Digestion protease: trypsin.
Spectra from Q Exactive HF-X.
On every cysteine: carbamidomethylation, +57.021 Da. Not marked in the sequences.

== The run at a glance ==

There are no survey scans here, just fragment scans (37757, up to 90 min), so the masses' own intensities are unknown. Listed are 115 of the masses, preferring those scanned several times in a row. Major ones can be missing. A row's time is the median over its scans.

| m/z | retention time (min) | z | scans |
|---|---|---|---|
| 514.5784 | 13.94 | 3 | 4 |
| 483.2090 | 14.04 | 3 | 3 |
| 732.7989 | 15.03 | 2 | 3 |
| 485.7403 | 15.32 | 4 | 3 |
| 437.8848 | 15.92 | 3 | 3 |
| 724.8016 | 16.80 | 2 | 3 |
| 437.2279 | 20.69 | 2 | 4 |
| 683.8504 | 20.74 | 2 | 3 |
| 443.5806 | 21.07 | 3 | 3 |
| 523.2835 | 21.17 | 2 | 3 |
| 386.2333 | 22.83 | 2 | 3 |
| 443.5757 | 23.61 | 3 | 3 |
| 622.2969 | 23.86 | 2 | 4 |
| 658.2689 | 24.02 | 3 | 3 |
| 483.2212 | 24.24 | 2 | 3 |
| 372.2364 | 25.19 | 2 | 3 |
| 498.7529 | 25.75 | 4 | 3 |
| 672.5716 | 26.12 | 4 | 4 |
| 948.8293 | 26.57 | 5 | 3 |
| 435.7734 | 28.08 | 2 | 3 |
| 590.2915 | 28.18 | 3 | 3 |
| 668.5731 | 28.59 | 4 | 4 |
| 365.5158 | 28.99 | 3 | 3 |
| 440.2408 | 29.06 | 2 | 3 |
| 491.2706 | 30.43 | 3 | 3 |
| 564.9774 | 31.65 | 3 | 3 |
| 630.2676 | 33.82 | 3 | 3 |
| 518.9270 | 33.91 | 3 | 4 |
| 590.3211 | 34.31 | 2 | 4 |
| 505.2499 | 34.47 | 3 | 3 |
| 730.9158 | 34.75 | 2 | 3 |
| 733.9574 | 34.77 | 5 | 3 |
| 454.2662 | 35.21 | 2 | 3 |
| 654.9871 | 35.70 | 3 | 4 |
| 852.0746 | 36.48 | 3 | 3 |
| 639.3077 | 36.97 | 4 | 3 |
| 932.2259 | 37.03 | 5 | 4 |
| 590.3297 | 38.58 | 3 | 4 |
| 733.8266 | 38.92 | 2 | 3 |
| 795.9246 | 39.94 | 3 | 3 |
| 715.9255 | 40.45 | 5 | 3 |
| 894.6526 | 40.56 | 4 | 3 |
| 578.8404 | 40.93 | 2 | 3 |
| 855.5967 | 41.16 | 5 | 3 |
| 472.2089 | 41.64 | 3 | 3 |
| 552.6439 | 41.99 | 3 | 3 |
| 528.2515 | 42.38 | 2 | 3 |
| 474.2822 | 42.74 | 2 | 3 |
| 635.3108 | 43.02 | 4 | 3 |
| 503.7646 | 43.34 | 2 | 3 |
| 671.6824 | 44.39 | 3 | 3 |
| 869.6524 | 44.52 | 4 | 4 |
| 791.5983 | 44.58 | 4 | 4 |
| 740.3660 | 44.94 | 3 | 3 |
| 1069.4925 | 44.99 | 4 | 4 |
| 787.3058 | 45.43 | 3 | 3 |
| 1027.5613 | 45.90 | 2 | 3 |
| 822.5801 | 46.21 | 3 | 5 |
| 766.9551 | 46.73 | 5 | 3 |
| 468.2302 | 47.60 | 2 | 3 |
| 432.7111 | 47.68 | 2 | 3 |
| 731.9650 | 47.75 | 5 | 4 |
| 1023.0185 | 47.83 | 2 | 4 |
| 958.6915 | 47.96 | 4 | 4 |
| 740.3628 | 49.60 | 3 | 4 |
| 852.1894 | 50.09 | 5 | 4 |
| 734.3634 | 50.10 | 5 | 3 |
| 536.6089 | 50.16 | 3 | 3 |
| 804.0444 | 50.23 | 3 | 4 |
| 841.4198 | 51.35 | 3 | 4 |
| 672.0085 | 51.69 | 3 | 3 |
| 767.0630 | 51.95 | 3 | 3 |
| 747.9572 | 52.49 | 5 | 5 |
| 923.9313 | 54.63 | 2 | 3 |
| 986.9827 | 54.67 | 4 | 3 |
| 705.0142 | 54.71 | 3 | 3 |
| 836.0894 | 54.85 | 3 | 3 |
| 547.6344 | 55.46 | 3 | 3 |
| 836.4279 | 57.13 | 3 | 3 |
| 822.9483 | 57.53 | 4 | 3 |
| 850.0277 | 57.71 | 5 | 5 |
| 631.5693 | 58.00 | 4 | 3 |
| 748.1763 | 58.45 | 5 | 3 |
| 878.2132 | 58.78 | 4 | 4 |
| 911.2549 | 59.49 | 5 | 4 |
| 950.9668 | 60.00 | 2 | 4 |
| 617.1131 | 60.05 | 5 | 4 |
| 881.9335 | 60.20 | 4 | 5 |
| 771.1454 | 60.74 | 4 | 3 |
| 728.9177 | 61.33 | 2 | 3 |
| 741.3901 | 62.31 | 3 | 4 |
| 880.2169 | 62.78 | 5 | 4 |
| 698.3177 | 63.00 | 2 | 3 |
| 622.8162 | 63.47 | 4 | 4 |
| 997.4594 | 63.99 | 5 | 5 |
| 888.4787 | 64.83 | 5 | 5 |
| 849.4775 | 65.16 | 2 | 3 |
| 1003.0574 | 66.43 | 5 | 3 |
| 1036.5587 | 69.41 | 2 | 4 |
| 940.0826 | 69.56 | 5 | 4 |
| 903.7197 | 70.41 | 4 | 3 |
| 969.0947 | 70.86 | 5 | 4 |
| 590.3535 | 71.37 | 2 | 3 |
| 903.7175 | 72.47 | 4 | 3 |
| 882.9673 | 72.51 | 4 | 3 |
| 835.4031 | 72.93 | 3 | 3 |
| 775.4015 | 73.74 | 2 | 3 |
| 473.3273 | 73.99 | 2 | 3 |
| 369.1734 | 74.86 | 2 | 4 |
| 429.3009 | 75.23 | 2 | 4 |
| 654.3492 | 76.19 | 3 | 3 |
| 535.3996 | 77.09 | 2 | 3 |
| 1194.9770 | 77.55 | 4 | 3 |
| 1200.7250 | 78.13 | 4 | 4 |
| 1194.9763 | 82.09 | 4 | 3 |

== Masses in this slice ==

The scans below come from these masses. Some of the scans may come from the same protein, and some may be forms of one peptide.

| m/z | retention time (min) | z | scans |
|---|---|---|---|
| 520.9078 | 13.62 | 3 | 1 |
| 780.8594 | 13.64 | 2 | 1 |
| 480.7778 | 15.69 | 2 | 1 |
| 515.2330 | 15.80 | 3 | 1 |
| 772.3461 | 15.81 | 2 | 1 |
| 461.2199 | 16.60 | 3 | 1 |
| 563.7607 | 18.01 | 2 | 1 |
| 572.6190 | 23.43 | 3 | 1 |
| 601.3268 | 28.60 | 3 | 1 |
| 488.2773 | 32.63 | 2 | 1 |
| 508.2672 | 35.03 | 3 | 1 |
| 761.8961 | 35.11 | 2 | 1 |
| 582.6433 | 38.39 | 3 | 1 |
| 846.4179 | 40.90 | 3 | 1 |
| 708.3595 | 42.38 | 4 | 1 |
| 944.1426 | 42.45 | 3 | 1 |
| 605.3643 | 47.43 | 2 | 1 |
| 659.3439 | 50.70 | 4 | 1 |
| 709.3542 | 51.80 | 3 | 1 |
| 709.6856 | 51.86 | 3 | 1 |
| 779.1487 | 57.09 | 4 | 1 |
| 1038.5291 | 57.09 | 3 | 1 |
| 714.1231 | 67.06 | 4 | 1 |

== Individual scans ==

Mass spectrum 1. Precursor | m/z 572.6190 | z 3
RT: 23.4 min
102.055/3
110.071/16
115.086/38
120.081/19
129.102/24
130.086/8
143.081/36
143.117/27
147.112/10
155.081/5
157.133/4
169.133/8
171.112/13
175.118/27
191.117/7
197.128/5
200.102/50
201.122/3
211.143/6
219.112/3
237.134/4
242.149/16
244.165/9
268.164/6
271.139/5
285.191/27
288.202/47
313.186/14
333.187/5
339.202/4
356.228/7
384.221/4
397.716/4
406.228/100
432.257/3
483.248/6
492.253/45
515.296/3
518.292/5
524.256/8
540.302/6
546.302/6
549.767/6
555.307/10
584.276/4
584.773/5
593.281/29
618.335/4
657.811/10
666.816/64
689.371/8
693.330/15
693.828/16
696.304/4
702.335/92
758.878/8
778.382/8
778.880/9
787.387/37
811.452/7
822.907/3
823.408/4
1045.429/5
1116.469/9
Possible identities:
1) AAGLAFSDGDHRTEIR, secure, 99%
Peak identities: 102.055 = Imm-E; 110.071 = Imm-H; 115.086 = a2+; 120.081 = Imm-F; 143.081 = b2+; 143.117 = int GL-CO; 171.112 = int GL; 175.118 = y1+; 191.117 = int AF-CO; 200.102 = b3+; 219.112 = int AF; 242.149 = int AGL; 285.191 = a4+; 288.202 = y2+; 313.186 = b4+; 356.228 = a5+; 384.221 = b5+; 397.716 = y6-NH3++; 406.228 = y6++; 483.248 = y8-H2O++; 492.253 = y8++; 518.292 = y4+; 524.256 = int HRTE; 549.767 = y9++; 584.276 = y10-H2O++; 584.773 = y10-NH3++; 593.281 = y10++; 657.811 = y11-H2O++; 666.816 = y11++; 693.330 = y12-H2O++; 693.828 = y12-NH3++; 702.335 = y12++; 758.878 = y13++; 778.382 = y14-H2O++; 778.880 = y14-NH3++; 787.387 = y14++; 811.452 = y6+; 822.907 = y15++; 823.408 = y15++ iso1

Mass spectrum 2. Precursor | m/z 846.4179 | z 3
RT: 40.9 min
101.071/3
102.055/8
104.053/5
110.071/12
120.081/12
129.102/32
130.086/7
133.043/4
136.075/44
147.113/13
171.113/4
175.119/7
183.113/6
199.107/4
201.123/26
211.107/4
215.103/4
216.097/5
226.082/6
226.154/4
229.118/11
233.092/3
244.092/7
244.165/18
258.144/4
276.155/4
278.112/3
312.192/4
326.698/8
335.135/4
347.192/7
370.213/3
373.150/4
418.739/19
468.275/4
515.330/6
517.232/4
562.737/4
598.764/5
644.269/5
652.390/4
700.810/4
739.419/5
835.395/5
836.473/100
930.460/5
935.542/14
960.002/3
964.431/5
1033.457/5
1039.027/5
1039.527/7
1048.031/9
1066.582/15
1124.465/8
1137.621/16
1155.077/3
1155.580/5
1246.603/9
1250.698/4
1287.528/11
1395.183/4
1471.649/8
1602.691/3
Possible identities:
1) KSVDNYQECYLAMVPSHAVVAR, secure, 99%
Peak identities: 101.071 = Imm-Q; 102.055 = Imm-E; 104.053 = Imm-M; 110.071 = Imm-H; 133.043 = Imm-C(cam); 136.075 = Imm-Y; 171.113 = int AV; 175.119 = y1+; 199.107 = b2-NH3+; 215.103 = int VD; 278.112 = int NY; 326.698 = y6++; 370.213 = y7++; 418.739 = y8++; 468.275 = y9++; 515.330 = y5+; 562.737 = b9++; 644.269 = b10++; 652.390 = y6+; 700.810 = b11++; 739.419 = y7+; 835.395 = b7+; 836.473 = y8+; 935.542 = y9+; 964.431 = b8+; 1066.582 = y10+; 1124.465 = b9+; 1137.621 = y11+; 1250.698 = y12+; 1287.528 = b10+; 1471.649 = b12+; 1602.691 = b13+

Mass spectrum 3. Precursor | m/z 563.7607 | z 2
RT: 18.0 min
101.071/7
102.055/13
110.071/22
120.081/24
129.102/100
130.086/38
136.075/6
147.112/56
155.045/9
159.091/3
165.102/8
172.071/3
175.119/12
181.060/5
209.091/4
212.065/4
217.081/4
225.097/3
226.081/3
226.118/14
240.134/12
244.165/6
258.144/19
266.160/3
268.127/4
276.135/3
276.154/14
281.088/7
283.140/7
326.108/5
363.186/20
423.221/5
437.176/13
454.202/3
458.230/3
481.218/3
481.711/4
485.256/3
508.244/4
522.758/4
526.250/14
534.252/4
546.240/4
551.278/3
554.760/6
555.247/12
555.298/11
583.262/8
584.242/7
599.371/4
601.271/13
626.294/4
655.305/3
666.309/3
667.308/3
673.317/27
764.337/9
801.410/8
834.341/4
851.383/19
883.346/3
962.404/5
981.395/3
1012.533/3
Possible identities:
1) GN(-nh3)GNKFYSEK, favoured, 65%
2) GNGN(-nh3)KFYSEK, outside chance, 5%
3) another sequence or form, outside chance, 30%
Peak identities (best match): 102.055 = Imm-E; 120.081 = Imm-F; 129.102 = y1-H2O+; 130.086 = y1-NH3+; 136.075 = Imm-Y; 147.112 = y1+; 155.045 = b2+; 172.071 = int GN; 212.065 = b3+; 217.081 = int SE; 258.144 = y2-H2O+; 276.154 = y2+; 326.108 = b4+; 363.186 = y3+; 437.176 = b5-NH3+; 454.202 = b5+; 458.230 = y7++; 526.250 = y4+; 554.760 = precursor-H2O++; 555.247 = precursor-NH3++; 583.262 = b6-H2O+; 584.242 = b6-NH3+; 601.271 = b6+; 655.305 = y5-H2O+; 673.317 = y5+; 764.337 = b7+; 801.410 = y6+; 834.341 = b8-NH3+; 962.404 = b9-H2O+

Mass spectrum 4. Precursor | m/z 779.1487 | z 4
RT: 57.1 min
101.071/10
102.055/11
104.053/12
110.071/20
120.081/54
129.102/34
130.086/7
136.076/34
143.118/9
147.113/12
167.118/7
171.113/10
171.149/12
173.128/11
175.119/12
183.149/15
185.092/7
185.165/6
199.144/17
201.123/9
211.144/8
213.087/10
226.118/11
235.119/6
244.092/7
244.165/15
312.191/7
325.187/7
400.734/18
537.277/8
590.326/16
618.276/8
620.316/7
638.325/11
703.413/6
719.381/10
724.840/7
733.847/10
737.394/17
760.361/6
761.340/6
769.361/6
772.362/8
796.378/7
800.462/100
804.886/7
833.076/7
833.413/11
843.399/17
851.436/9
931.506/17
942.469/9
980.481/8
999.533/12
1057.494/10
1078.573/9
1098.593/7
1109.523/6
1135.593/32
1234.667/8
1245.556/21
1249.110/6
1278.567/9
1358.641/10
Possible identities:
1) HQGTITVNEEGTQAAAVTAVGFMPLSTQVR, secure, 99%
Peak identities: 101.071 = Imm-Q; 102.055 = Imm-E; 104.053 = Imm-M; 110.071 = Imm-H; 120.081 = Imm-F; 143.118 = int AV-CO; 171.113 = int AV; 173.128 = int TV-CO; 175.119 = y1+; 183.149 = int PL-CO; 201.123 = int TV; 211.144 = int PL; 244.092 = int NE; 400.734 = y7++; 537.277 = b5+; 590.326 = y5+; 620.316 = b6-H2O+; 638.325 = b6+; 703.413 = y6+; 719.381 = b7-H2O+; 724.840 = b14-H2O++; 733.847 = b14++; 737.394 = b7+; 760.361 = b15-H2O++; 769.361 = b15++; 796.378 = b16-NH3++; 800.462 = y7+; 804.886 = b16++; 851.436 = b8+; 931.506 = y8+; 980.481 = b9+; 1078.573 = y9+; 1109.523 = b10+; 1135.593 = y10+; 1234.667 = y11+

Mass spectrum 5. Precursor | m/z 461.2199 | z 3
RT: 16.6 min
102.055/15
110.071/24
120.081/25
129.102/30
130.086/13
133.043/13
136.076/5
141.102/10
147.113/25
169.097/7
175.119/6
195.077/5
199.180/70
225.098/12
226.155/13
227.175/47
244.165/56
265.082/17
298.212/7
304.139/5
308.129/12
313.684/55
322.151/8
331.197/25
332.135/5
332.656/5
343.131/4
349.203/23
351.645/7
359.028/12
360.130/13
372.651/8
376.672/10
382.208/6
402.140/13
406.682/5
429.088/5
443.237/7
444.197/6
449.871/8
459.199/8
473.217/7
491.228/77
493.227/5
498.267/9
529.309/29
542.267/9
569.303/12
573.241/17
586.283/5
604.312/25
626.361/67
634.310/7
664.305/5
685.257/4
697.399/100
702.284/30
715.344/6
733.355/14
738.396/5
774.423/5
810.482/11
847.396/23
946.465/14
Possible identities:
1) NPSHVNELCSPK, probable, 90%
Peak identities: 102.055 = Imm-E; 110.071 = Imm-H; 129.102 = y1-H2O+; 130.086 = y1-NH3+; 133.043 = Imm-C(cam); 147.113 = y1+; 195.077 = b2-NH3+; 226.155 = y2-H2O+; 244.165 = y2+; 304.139 = int PSH-H2O; 322.151 = int PSH; 331.197 = y3+; 473.217 = y4-H2O+; 491.228 = y4+; 542.267 = y9++; 604.312 = y5+; 634.310 = y11++; 664.305 = int PSHVNE; 715.344 = y6-H2O+; 733.355 = y6+; 847.396 = y7+; 946.465 = y8+

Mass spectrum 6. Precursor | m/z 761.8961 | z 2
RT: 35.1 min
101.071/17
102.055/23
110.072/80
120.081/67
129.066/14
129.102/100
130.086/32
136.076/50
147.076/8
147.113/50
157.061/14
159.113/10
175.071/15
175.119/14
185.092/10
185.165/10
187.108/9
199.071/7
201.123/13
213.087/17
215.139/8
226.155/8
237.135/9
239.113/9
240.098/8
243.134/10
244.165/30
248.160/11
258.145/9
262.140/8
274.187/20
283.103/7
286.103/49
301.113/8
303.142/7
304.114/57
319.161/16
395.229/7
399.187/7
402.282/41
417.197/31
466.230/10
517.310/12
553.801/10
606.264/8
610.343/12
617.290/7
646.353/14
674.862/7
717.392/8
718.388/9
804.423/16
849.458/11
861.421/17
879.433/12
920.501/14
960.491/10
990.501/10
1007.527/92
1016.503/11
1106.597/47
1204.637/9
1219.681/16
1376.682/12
Possible identities:
1) SSELVSANRLFGDK, secure, 99%
Peak identities: 102.055 = Imm-E; 120.081 = Imm-F; 129.102 = y1-H2O+; 130.086 = y1-NH3+; 147.076 = a2+; 147.113 = y1+; 157.061 = b2-H2O+; 159.113 = int VS-CO; 175.071 = b2+; 187.108 = int VS; 215.139 = int EL-CO; 243.134 = int EL; 258.145 = int VSA; 262.140 = y2+; 286.103 = b3-H2O+; 304.114 = b3+; 319.161 = y3+; 399.187 = b4-H2O+; 417.197 = b4+; 466.230 = y4+; 553.801 = y10++; 610.343 = y11++; 674.862 = y12++; 718.388 = y13++; 849.458 = y7+; 920.501 = y8+; 990.501 = y9-NH3+; 1007.527 = y9+; 1106.597 = y10+; 1204.637 = b11+; 1219.681 = y11+; 1376.682 = b13+

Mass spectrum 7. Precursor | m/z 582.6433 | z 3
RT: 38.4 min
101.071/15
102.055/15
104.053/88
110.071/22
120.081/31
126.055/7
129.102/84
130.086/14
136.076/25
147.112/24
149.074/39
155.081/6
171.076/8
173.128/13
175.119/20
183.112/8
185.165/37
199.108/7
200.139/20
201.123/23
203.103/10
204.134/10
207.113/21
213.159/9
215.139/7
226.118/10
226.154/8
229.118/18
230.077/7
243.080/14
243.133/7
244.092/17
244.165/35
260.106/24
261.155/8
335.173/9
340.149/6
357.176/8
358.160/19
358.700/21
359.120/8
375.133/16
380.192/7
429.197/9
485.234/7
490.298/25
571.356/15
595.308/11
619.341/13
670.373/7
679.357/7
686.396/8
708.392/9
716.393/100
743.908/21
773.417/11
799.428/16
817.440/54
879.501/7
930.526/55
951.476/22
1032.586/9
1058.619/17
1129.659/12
Possible identities:
1) MQDLEAKLTPETLTR, secure, 99%
Peak identities: 101.071 = Imm-Q; 102.055 = Imm-E; 104.053 = Imm-M; 175.119 = y1+; 199.108 = int TP; 200.139 = int AK; 201.123 = int DL-CO; 215.139 = int LT; 229.118 = int DL; 243.080 = b2-NH3+; 243.133 = int LE; 244.092 = int QD; 260.106 = b2+; 340.149 = int DLE-H2O; 357.176 = int QDL; 358.160 = int DLE; 358.700 = y6++; 375.133 = b3+; 429.197 = int DLEA; 490.298 = y4+; 619.341 = y5+; 686.396 = y12++; 716.393 = y6+; 743.908 = y13++; 799.428 = y7-H2O+; 817.440 = y7+; 930.526 = y8+; 1058.619 = y9+; 1129.659 = y10+

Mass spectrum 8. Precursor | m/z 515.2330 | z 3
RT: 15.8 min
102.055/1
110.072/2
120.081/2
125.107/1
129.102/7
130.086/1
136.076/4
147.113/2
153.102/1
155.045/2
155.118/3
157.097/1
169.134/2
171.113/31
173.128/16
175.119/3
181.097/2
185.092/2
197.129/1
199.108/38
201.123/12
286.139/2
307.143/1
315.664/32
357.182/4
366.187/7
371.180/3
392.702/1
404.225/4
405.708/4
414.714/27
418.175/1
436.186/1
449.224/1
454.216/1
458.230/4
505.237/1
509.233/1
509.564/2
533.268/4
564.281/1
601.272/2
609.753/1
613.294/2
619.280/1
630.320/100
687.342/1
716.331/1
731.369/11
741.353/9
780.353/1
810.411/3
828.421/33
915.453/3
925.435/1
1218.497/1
Possible identities:
1) GN(-nh3)GNKFYSEKECK, outside chance, 25%
2) GNGN(-nh3)KFYSEKECK, outside chance, 15%
3) another sequence or form, uncertain, 60%
Peak identities (best match): 102.055 = Imm-E; 120.081 = Imm-F; 129.102 = y1-H2O+; 130.086 = y1-NH3+; 136.076 = Imm-Y; 147.113 = y1+; 155.045 = b2+; 307.143 = y2+; 418.175 = y3-H2O+; 436.186 = y3+; 509.233 = precursor-H2O+++; 509.564 = precursor-H2O+++ iso1; 564.281 = y4+; 601.272 = b6+; 619.280 = b11++; 780.353 = y6+

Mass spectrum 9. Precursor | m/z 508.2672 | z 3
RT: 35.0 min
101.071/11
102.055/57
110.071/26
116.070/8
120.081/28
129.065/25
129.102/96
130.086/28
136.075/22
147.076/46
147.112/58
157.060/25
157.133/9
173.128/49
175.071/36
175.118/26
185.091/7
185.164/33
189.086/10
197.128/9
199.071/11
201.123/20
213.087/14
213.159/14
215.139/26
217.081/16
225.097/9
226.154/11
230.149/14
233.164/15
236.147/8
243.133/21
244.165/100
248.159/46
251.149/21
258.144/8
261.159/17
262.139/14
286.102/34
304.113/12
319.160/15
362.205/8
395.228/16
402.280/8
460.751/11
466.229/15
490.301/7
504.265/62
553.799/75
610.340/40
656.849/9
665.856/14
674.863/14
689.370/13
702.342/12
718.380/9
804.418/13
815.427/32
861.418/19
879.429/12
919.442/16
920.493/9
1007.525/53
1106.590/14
The same neutral mass as scan 6, in a different charge state and at about the same time. Shared peaks include that scan's y4+, y8+, y9+, y10+, y10++, y11++, y12++ and y13++.
Possible identities:
1) SSELVSANRLFGDK, secure, 99%
Peak identities: 102.055 = Imm-E; 120.081 = Imm-F; 129.102 = y1-H2O+; 130.086 = y1-NH3+; 147.076 = a2+; 147.112 = y1+; 157.060 = b2-H2O+; 175.071 = b2+; 258.144 = int VSA; 262.139 = y2+; 286.102 = b3-H2O+; 304.113 = b3+; 319.160 = y3+; 460.751 = y8++; 466.229 = y4+; 504.265 = y9++; 553.799 = y10++; 610.340 = y11++; 665.856 = y12-H2O++; 674.863 = y12++; 718.380 = y13++; 920.493 = y8+; 1007.525 = y9+; 1106.590 = y10+

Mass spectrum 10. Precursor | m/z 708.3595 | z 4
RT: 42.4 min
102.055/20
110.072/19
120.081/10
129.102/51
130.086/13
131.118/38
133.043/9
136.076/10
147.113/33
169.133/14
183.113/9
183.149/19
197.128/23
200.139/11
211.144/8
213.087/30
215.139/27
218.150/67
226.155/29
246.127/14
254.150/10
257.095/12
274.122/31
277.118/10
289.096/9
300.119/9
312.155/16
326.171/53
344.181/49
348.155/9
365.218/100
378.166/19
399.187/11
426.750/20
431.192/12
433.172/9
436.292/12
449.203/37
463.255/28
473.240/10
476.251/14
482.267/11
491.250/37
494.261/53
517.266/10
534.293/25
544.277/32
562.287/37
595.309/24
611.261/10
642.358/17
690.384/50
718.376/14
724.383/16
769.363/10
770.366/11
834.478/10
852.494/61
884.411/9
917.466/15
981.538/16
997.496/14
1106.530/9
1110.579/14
Possible identities:
1) LCAGCPKPIPVDSPDLEEPLSHSIAK, probable, 90%
Peak identities: 102.055 = Imm-E; 110.072 = Imm-H; 129.102 = y1-H2O+; 130.086 = y1-NH3+; 133.043 = Imm-C(cam); 147.113 = y1+; 200.139 = y2-H2O+; 218.150 = y2+; 246.127 = a2+; 274.122 = b2+; 289.096 = int CAG; 300.119 = int DSP; 312.155 = int PVD; 326.171 = int PDL; 399.187 = int PVDS; 426.750 = y8++; 436.292 = int PKPI; 482.267 = y9-H2O++; 642.358 = y6+; 718.376 = y13++; 834.478 = y8-H2O+; 852.494 = y8+; 884.411 = b8+; 917.466 = y17++; 981.538 = y9+; 997.496 = b9+; 1110.579 = y10+

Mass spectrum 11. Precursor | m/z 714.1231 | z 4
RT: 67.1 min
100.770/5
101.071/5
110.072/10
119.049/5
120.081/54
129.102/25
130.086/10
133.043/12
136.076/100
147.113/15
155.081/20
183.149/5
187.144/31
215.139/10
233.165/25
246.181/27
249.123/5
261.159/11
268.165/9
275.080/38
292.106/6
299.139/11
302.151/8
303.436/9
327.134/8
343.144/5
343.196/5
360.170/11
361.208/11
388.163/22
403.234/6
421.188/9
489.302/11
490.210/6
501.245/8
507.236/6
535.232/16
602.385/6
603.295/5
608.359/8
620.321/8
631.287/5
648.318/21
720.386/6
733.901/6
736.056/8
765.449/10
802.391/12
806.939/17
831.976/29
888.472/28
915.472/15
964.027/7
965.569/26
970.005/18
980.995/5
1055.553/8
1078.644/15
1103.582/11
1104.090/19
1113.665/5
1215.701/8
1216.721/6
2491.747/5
Possible identities:
1) FLCNIPGLYYFSYHITVYLKDVK, secure, 99%
Peak identities: 110.072 = Imm-H; 120.081 = Imm-F; 129.102 = y1-H2O+; 130.086 = y1-NH3+; 133.043 = Imm-C(cam); 136.076 = Imm-Y; 147.113 = y1+; 155.081 = int PG; 187.144 = int IT-CO; 215.139 = int IT; 233.165 = a2+; 246.181 = y2+; 261.159 = b2+; 268.165 = int IPG; 275.080 = int CN; 299.139 = int YY-CO; 327.134 = int YY; 343.196 = y3-H2O+; 361.208 = y3+; 388.163 = int LCN; 421.188 = b3+; 489.302 = y4+; 501.245 = int LCNI; 507.236 = a4+; 535.232 = b4+; 602.385 = y5+; 608.359 = y10++; 620.321 = a5+; 631.287 = b5-NH3+; 648.318 = b5+; 736.056 = y18+++; 765.449 = y6+; 802.391 = b7+; 806.939 = y13++; 888.472 = y14++; 915.472 = b8+; 965.569 = y8+; 970.005 = y15++; 1078.644 = y9+; 1103.582 = y18++; 1104.090 = y18++ iso1; 1215.701 = y10+

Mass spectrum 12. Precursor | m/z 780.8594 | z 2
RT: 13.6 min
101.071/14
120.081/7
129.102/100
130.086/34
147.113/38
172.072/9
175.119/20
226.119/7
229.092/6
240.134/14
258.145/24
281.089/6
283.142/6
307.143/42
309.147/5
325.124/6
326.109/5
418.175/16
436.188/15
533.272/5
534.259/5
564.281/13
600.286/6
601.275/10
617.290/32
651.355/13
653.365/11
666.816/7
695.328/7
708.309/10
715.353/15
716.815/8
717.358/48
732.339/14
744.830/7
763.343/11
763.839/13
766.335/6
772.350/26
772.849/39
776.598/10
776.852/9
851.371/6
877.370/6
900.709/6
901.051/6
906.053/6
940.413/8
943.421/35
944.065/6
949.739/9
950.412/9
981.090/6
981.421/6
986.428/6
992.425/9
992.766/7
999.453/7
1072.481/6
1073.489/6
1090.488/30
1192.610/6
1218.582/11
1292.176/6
Possible identities:
1) GNGNKFYSEKECK, secure, 99%
Peak identities: 120.081 = Imm-F; 129.102 = y1-H2O+; 130.086 = y1-NH3+; 147.113 = y1+; 172.072 = b2+; 229.092 = b3+; 307.143 = y2+; 325.124 = b4-H2O+; 326.109 = b4-NH3+; 418.175 = y3-H2O+; 436.188 = y3+; 564.281 = y4+; 600.286 = b6-H2O+; 601.275 = b6-NH3+; 666.816 = y10++; 695.328 = y11++; 772.350 = precursor-NH3++; 772.849 = precursor-NH3++ iso1; 851.371 = b8-NH3+; 943.421 = y7+; 1072.481 = y8-H2O+; 1073.489 = y8-H2O+ iso1; 1090.488 = y8+; 1218.582 = y9+

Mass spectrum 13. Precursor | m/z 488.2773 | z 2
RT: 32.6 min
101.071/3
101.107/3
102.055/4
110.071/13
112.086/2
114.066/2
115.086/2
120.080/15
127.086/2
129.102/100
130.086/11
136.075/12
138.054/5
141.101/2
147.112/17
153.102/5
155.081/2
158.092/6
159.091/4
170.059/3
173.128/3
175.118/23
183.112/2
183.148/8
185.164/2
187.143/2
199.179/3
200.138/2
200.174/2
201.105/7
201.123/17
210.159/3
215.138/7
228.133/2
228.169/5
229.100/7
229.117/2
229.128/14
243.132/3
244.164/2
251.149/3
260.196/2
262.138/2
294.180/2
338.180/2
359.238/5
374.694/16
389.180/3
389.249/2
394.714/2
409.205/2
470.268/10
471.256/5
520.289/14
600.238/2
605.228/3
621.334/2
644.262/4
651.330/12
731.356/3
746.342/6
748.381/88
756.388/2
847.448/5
Possible identities:
1) KVPMMTLR, secure, 99%
Peak identities: 101.107 = a1+; 112.086 = Imm-R-NH3; 158.092 = y1-NH3+; 175.118 = y1+; 200.174 = a2+; 210.159 = b2-H2O+; 228.169 = b2+; 374.694 = y6++; 389.249 = y3+; 520.289 = y4+; 651.330 = y5+; 731.356 = y6-NH3+; 748.381 = y6+; 847.448 = y7+

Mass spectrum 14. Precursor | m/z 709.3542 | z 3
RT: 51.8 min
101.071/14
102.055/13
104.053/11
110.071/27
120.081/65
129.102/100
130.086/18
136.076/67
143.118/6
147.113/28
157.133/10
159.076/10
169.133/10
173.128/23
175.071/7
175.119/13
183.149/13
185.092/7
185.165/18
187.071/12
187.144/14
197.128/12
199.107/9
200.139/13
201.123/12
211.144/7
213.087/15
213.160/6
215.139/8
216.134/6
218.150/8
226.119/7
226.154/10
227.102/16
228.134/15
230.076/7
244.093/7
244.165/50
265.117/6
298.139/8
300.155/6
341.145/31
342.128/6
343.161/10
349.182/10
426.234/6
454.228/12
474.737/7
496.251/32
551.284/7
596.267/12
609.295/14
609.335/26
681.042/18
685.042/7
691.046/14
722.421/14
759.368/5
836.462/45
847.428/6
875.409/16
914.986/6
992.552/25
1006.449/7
Possible identities:
1) DSLSKQTDMQGVNLLFSSR, secure, 99%
Peak identities: 101.071 = Imm-Q; 104.053 = Imm-M; 120.081 = Imm-F; 175.071 = a2+; 175.119 = y1+; 298.139 = b3-H2O+; 349.182 = y3+; 496.251 = y4+; 596.267 = b11++; 609.335 = y5+; 722.421 = y6+; 759.368 = b14++; 836.462 = y7+; 875.409 = b8+; 992.552 = y9+; 1006.449 = b9+

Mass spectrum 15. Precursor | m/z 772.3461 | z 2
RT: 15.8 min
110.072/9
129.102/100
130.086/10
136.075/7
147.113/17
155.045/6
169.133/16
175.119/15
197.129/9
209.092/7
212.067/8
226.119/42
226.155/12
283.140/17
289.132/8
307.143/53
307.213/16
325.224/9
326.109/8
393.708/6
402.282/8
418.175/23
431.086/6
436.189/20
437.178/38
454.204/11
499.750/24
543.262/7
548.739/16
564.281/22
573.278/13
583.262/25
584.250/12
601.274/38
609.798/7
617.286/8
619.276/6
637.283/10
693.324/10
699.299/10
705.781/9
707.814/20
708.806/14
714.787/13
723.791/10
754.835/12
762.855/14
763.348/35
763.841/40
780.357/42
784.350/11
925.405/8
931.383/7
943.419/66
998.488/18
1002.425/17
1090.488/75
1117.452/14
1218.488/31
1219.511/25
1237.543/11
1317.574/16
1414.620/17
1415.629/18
Relative to scan 12, the neutral mass is about 17.03 Da lighter. Shared peaks include scan 12's y1+, y2+, y3+, y4+, y7+ and y8+. Moved by the same mass: that scan's b2+ to 155.045, b3+ to 212.067.
Possible identities:
1) GN(-nh3)GNKFYSEKECK, favoured, 65%
2) GNGN(-nh3)KFYSEKECK, outside chance, 5%
3) another sequence or form, outside chance, 30%
Peak identities (best match): 129.102 = y1-H2O+; 130.086 = y1-NH3+; 136.075 = Imm-Y; 147.113 = y1+; 155.045 = b2+; 212.067 = b3+; 289.132 = y2-H2O+; 307.143 = y2+; 326.109 = b4+; 418.175 = y3-H2O+; 436.189 = y3+; 437.178 = b5-NH3+; 454.204 = b5+; 564.281 = y4+; 573.278 = a6+; 583.262 = b6-H2O+; 584.250 = b6-NH3+; 601.274 = b6+; 609.798 = y9++; 619.276 = b11++; 693.324 = y5+; 699.299 = b12++; 763.348 = precursor-H2O++; 763.841 = precursor-NH3++; 780.357 = y6+; 925.405 = y7-H2O+; 943.419 = y7+; 1090.488 = y8+; 1237.543 = b11+

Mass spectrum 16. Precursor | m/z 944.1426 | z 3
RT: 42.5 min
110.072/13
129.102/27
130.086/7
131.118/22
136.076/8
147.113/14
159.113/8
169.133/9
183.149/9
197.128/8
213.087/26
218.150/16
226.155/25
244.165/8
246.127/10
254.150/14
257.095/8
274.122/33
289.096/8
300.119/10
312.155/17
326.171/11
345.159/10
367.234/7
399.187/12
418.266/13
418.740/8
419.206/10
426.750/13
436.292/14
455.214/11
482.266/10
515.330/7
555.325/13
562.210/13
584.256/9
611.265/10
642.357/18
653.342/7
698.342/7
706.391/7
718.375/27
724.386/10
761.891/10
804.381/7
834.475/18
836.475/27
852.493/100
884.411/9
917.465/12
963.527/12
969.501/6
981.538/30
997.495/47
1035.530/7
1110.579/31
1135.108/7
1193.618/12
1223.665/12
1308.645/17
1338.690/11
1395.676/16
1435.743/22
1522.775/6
Same neutral mass as scan 10, at another charge and at about the same time. Recurring here: scan 10's y2+, y6+, y8+, y8++, y9+, y10+, y13++ and y17++.
Possible identities:
1) LCAGCPKPIPVDSPDLEEPLSHSIAK, secure, 99%
Peak identities: 110.072 = Imm-H; 129.102 = y1-H2O+; 130.086 = y1-NH3+; 147.113 = y1+; 169.133 = int PV-CO; 197.128 = int PV; 213.087 = int PD; 218.150 = y2+; 226.155 = int PK; 246.127 = a2+; 274.122 = b2+; 289.096 = int CAG; 300.119 = int DSP; 312.155 = int PVD; 326.171 = int PDL; 345.159 = b3+; 399.187 = int PVDS; 418.266 = y4+; 426.750 = y8++; 436.292 = int PKPI; 455.214 = int PDLE; 482.266 = y9-H2O++; 555.325 = y5+; 562.210 = b5+; 584.256 = int PDLEE; 611.265 = int PVDSPD; 642.357 = y6+; 698.342 = b13++; 718.375 = y13++; 761.891 = y14++; 804.381 = b15++; 852.493 = y8+; 884.411 = b8+; 917.465 = y17++; 963.527 = y9-H2O+; 969.501 = a9+; 981.538 = y9+; 997.495 = b9+; 1110.579 = y10+; 1135.108 = y21++; 1193.618 = b11+; 1223.665 = y11+; 1308.645 = b12+; 1338.690 = y12+; 1395.676 = b13+; 1435.743 = y13+; 1522.775 = y14+

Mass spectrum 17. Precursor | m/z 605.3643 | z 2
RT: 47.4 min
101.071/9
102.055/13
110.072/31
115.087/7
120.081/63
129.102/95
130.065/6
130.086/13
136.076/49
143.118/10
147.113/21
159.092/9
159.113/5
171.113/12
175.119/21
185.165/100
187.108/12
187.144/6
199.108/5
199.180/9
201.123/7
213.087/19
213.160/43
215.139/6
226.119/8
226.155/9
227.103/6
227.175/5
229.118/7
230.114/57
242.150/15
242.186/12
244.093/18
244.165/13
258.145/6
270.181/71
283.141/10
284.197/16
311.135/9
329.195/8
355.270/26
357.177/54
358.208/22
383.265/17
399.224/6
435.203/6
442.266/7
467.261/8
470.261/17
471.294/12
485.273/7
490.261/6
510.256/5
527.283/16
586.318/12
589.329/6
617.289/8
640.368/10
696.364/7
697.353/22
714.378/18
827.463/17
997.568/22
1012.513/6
Possible identities:
1) IVGLIQDLKPN, secure, 99%
Peak identities: 101.071 = Imm-Q; 185.165 = a2+; 213.087 = y2-NH3+; 213.160 = b2+; 230.114 = y2+; 242.186 = a3+; 270.181 = b3+; 284.197 = int GLI; 355.270 = a4+; 357.177 = int IQD; 358.208 = y3+; 383.265 = b4+; 470.261 = int LIQD; 471.294 = y4+; 485.273 = int QDLK; 586.318 = y5+; 696.364 = y6-H2O+; 697.353 = y6-NH3+; 714.378 = y6+; 827.463 = y7+; 997.568 = y9+

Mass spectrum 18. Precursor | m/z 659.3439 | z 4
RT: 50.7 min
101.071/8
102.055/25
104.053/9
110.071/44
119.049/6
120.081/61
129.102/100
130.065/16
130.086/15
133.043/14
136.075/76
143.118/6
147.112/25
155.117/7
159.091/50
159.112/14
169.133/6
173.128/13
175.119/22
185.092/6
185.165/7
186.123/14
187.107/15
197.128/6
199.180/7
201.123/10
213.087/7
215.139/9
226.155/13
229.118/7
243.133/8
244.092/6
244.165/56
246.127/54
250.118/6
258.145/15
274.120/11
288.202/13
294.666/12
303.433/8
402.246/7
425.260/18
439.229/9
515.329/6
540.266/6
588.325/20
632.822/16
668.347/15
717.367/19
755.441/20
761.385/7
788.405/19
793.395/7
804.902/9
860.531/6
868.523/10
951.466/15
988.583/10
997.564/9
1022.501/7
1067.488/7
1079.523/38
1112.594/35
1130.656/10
Possible identities:
1) GSILRVELEDWAGKGAYAEYHLR with an M+1 precursor, secure, 99%
Peak identities: 102.055 = Imm-E; 110.071 = Imm-H; 136.075 = Imm-Y; 159.091 = Imm-W; 173.128 = int SI-CO; 175.119 = y1+; 186.123 = int GK; 201.123 = int SI; 215.139 = int EL-CO; 229.118 = int VE; 243.133 = int EL; 258.145 = b3+; 288.202 = y2+; 294.666 = y4++; 425.260 = y3+; 540.266 = y9++; 588.325 = y4+; 632.822 = y11++; 668.347 = y12++; 717.367 = y5+; 755.441 = b7+; 761.385 = y13++; 788.405 = y6+; 868.523 = b8+; 951.466 = y7+; 997.564 = b9+; 1022.501 = y8+; 1079.523 = y9+; 1112.594 = b10+

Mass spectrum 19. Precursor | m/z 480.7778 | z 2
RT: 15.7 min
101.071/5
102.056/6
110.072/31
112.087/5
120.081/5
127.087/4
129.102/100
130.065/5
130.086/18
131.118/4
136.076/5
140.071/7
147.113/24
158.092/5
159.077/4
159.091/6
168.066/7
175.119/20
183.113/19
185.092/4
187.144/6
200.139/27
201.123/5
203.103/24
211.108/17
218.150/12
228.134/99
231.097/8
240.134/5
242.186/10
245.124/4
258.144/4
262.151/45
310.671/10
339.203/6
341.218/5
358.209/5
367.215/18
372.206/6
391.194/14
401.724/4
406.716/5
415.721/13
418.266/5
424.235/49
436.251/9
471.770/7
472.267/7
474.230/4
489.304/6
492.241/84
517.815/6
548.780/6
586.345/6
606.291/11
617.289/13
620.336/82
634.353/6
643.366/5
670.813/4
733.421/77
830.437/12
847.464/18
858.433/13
Possible identities:
1) LNLKTESR, secure, 99%
Peak identities: 102.056 = Imm-E; 112.087 = Imm-R-NH3; 158.092 = y1-NH3+; 175.119 = y1+; 200.139 = a2+; 203.103 = int TE-CO; 211.108 = b2-NH3+; 228.134 = b2+; 231.097 = int TE; 242.186 = int LK; 245.124 = y2-NH3+; 262.151 = y2+; 310.671 = y5++; 341.218 = b3+; 358.209 = y6-H2O++; 367.215 = y6++; 391.194 = y3+; 415.721 = y7-NH3++; 424.235 = y7++; 471.770 = precursor-H2O++; 472.267 = precursor-NH3++; 474.230 = y4-H2O+; 492.241 = y4+; 620.336 = y5+; 733.421 = y6+; 830.437 = y7-NH3+; 847.464 = y7+

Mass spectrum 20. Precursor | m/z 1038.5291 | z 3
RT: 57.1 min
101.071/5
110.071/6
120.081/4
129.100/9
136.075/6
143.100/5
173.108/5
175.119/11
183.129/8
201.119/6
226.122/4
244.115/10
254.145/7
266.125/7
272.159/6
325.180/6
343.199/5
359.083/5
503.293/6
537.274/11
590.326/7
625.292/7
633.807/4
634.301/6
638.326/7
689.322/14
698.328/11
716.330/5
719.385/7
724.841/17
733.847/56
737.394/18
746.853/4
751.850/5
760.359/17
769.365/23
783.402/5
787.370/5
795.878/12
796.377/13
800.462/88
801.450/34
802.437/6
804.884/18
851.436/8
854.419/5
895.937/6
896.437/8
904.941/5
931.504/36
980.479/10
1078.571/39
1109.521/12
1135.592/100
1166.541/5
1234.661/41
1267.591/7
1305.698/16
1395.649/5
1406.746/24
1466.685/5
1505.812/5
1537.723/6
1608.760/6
The same neutral mass as scan 4, in a different charge state and at about the same time. Shared peaks include scan 4's b16++, y1+, y5+, y7+, y8+, y9+, y10+ and y11+.
Possible identities:
1) HQGTITVNEEGTQAAAVTAVGFMPLSTQVR, secure, 99%
Peak identities: 101.071 = Imm-Q; 110.071 = Imm-H; 120.081 = Imm-F; 175.119 = y1+; 266.125 = b2+; 272.159 = int GTI; 343.199 = int AAVT; 503.293 = y4+; 537.274 = b5+; 590.326 = y5+; 625.292 = b12-H2O++; 634.301 = b12++; 638.326 = b6+; 689.322 = b13-H2O++; 698.328 = b13++; 719.385 = b7-H2O+; 724.841 = b14-H2O++; 733.847 = b14++; 737.394 = b7+; 760.359 = b15-H2O++; 769.365 = b15++; 795.878 = b16-H2O++; 796.377 = b16-NH3++; 800.462 = y7+; 804.884 = b16++; 851.436 = b8+; 854.419 = b17++; 895.937 = b18-H2O++; 896.437 = b18-NH3++; 904.941 = b18++; 931.504 = y8+; 980.479 = b9+; 1078.571 = y9+; 1109.521 = b10+; 1135.592 = y10+; 1166.541 = b11+; 1234.661 = y11+; 1267.591 = b12+; 1305.698 = y12+; 1395.649 = b13+; 1406.746 = y13+; 1466.685 = b14+; 1505.812 = y14+; 1537.723 = b15+; 1608.760 = b16+

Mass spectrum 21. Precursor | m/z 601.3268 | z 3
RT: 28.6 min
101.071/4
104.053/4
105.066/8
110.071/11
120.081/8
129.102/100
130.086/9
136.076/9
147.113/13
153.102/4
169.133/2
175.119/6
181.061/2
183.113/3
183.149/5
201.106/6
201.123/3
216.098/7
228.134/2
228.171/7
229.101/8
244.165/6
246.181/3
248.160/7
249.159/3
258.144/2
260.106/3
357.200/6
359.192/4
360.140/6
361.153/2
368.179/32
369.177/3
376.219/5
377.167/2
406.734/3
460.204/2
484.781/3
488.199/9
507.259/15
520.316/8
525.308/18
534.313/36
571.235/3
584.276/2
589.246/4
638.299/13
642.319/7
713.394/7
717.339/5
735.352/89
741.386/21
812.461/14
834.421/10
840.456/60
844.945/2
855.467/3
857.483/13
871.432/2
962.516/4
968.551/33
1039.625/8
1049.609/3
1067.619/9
Possible identities:
1) LNEREVVKVPMMQTK, secure, 99%
Peak identities: 101.071 = Imm-Q; 104.053 = Imm-M; 129.102 = y1-H2O+; 130.086 = y1-NH3+; 147.113 = y1+; 201.106 = int PM-CO; 228.134 = b2+; 228.171 = int VK; 229.101 = int PM; 248.160 = y2+; 260.106 = int MQ; 359.192 = y3-NH3+; 360.140 = int PMM; 361.153 = int MQT; 368.179 = y6++; 376.219 = y3+; 484.781 = b8++; 488.199 = int PMMQ; 507.259 = y4+; 525.308 = b9-H2O++; 534.313 = b9++; 589.246 = int PMMQT; 638.299 = y5+; 642.319 = b5+; 713.394 = a6+; 717.339 = y6-H2O+; 735.352 = y6+; 741.386 = b6+; 812.461 = a7+; 834.421 = y7+; 840.456 = b7+; 844.945 = y14++; 962.516 = y8+; 968.551 = b8+; 1039.625 = a9+; 1049.609 = b9-H2O+; 1067.619 = b9+

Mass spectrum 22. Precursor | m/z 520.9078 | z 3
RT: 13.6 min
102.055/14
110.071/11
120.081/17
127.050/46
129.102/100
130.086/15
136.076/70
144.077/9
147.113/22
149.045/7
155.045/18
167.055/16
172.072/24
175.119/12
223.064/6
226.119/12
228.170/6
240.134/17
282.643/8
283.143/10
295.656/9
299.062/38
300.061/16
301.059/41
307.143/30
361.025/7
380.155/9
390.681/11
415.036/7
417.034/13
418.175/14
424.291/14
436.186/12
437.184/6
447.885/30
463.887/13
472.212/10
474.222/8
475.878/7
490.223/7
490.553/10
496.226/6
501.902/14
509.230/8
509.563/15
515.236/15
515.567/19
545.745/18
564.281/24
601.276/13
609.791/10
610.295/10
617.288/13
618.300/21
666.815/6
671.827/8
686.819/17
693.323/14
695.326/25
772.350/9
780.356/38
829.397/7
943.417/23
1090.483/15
Same neutral mass as scan 12, in a different charge state and at about the same time. Shared peaks include that scan's y1+, y2+, y3+, y4+, y7+, y8+, y10++ and y11++.
Possible identities:
1) GNGNKFYSEKECK, secure, 99%
Peak identities: 102.055 = Imm-E; 120.081 = Imm-F; 129.102 = y1-H2O+; 130.086 = y1-NH3+; 136.076 = Imm-Y; 144.077 = a2+; 147.113 = y1+; 155.045 = b2-NH3+; 172.072 = b2+; 282.643 = y4++; 307.143 = y2+; 390.681 = y6++; 418.175 = y3-H2O+; 436.186 = y3+; 463.887 = y11+++; 472.212 = y7++; 474.222 = int SEKE; 501.902 = y12+++; 515.236 = precursor-NH3+++; 515.567 = precursor-NH3+++ iso1; 545.745 = y8++; 564.281 = y4+; 601.276 = b6-NH3+; 609.791 = y9++; 610.295 = y9++ iso1; 618.300 = b6+; 666.815 = y10++; 686.819 = y11-NH3++; 693.323 = y5+; 695.326 = y11++; 780.356 = y6+; 943.417 = y7+; 1090.483 = y8+

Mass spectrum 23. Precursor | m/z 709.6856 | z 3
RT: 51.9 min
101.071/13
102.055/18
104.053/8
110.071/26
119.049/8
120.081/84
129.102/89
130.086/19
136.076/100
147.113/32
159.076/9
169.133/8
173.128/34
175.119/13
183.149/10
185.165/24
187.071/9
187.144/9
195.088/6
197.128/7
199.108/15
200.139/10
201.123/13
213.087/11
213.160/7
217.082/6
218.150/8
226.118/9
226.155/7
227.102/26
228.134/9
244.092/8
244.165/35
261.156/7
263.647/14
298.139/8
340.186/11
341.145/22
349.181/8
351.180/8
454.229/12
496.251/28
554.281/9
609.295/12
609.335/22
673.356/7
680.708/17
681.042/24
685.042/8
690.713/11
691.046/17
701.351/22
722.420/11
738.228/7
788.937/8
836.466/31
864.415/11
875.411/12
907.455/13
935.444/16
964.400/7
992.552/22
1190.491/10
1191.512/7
Possible identities:
1) DSLSKQTDMQGVNLLFSSR with an M+1 precursor, uncertain, 45%
2) DSLSKQTDMQ(deam)GVNLLFSSR, uncertain, 40%
Peak identities (best match): 101.071 = Imm-Q; 104.053 = Imm-M; 120.081 = Imm-F; 175.119 = y1+; 298.139 = b3-H2O+; 349.181 = y3+; 496.251 = y4+; 609.335 = y5+; 722.420 = y6+; 836.466 = y7+; 875.411 = b8+; 992.552 = y9+

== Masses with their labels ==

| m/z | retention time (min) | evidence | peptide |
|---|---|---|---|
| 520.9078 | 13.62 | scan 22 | GNGNKFYSEKECK |
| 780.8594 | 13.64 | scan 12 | GNGNKFYSEKECK |
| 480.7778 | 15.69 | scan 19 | LNLKTESR |
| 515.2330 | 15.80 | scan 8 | GN(-nh3)GNKFYSEKECK (only a guess) |
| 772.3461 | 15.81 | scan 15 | GN(-nh3)GNKFYSEKECK (uncertain) |
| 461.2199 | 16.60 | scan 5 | NPSHVNELCSPK |
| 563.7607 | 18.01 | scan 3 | GN(-nh3)GNKFYSEK (uncertain) |
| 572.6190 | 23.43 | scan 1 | AAGLAFSDGDHRTEIR |
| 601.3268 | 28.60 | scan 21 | LNEREVVKVPMMQTK |
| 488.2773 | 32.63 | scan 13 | KVPMMTLR |
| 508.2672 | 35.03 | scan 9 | SSELVSANRLFGDK |
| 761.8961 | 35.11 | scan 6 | SSELVSANRLFGDK |
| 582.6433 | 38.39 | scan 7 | MQDLEAKLTPETLTR |
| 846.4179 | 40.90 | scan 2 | KSVDNYQECYLAMVPSHAVVAR |
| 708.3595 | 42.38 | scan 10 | LCAGCPKPIPVDSPDLEEPLSHSIAK |
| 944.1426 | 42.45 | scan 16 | LCAGCPKPIPVDSPDLEEPLSHSIAK |
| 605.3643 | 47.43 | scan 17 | IVGLIQDLKPN |
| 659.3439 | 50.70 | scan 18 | GSILRVELEDWAGKGAYAEYHLR with an M+1 precursor |
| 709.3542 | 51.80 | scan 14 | DSLSKQTDMQGVNLLFSSR |
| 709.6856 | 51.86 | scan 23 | DSLSKQTDMQGVNLLFSSR with an M+1 precursor (uncertain) |
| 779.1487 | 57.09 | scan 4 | HQGTITVNEEGTQAAAVTAVGFMPLSTQVR |
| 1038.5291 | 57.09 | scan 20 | HQGTITVNEEGTQAAAVTAVGFMPLSTQVR |
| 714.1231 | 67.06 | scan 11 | FLCNIPGLYYFSYHITVYLKDVK |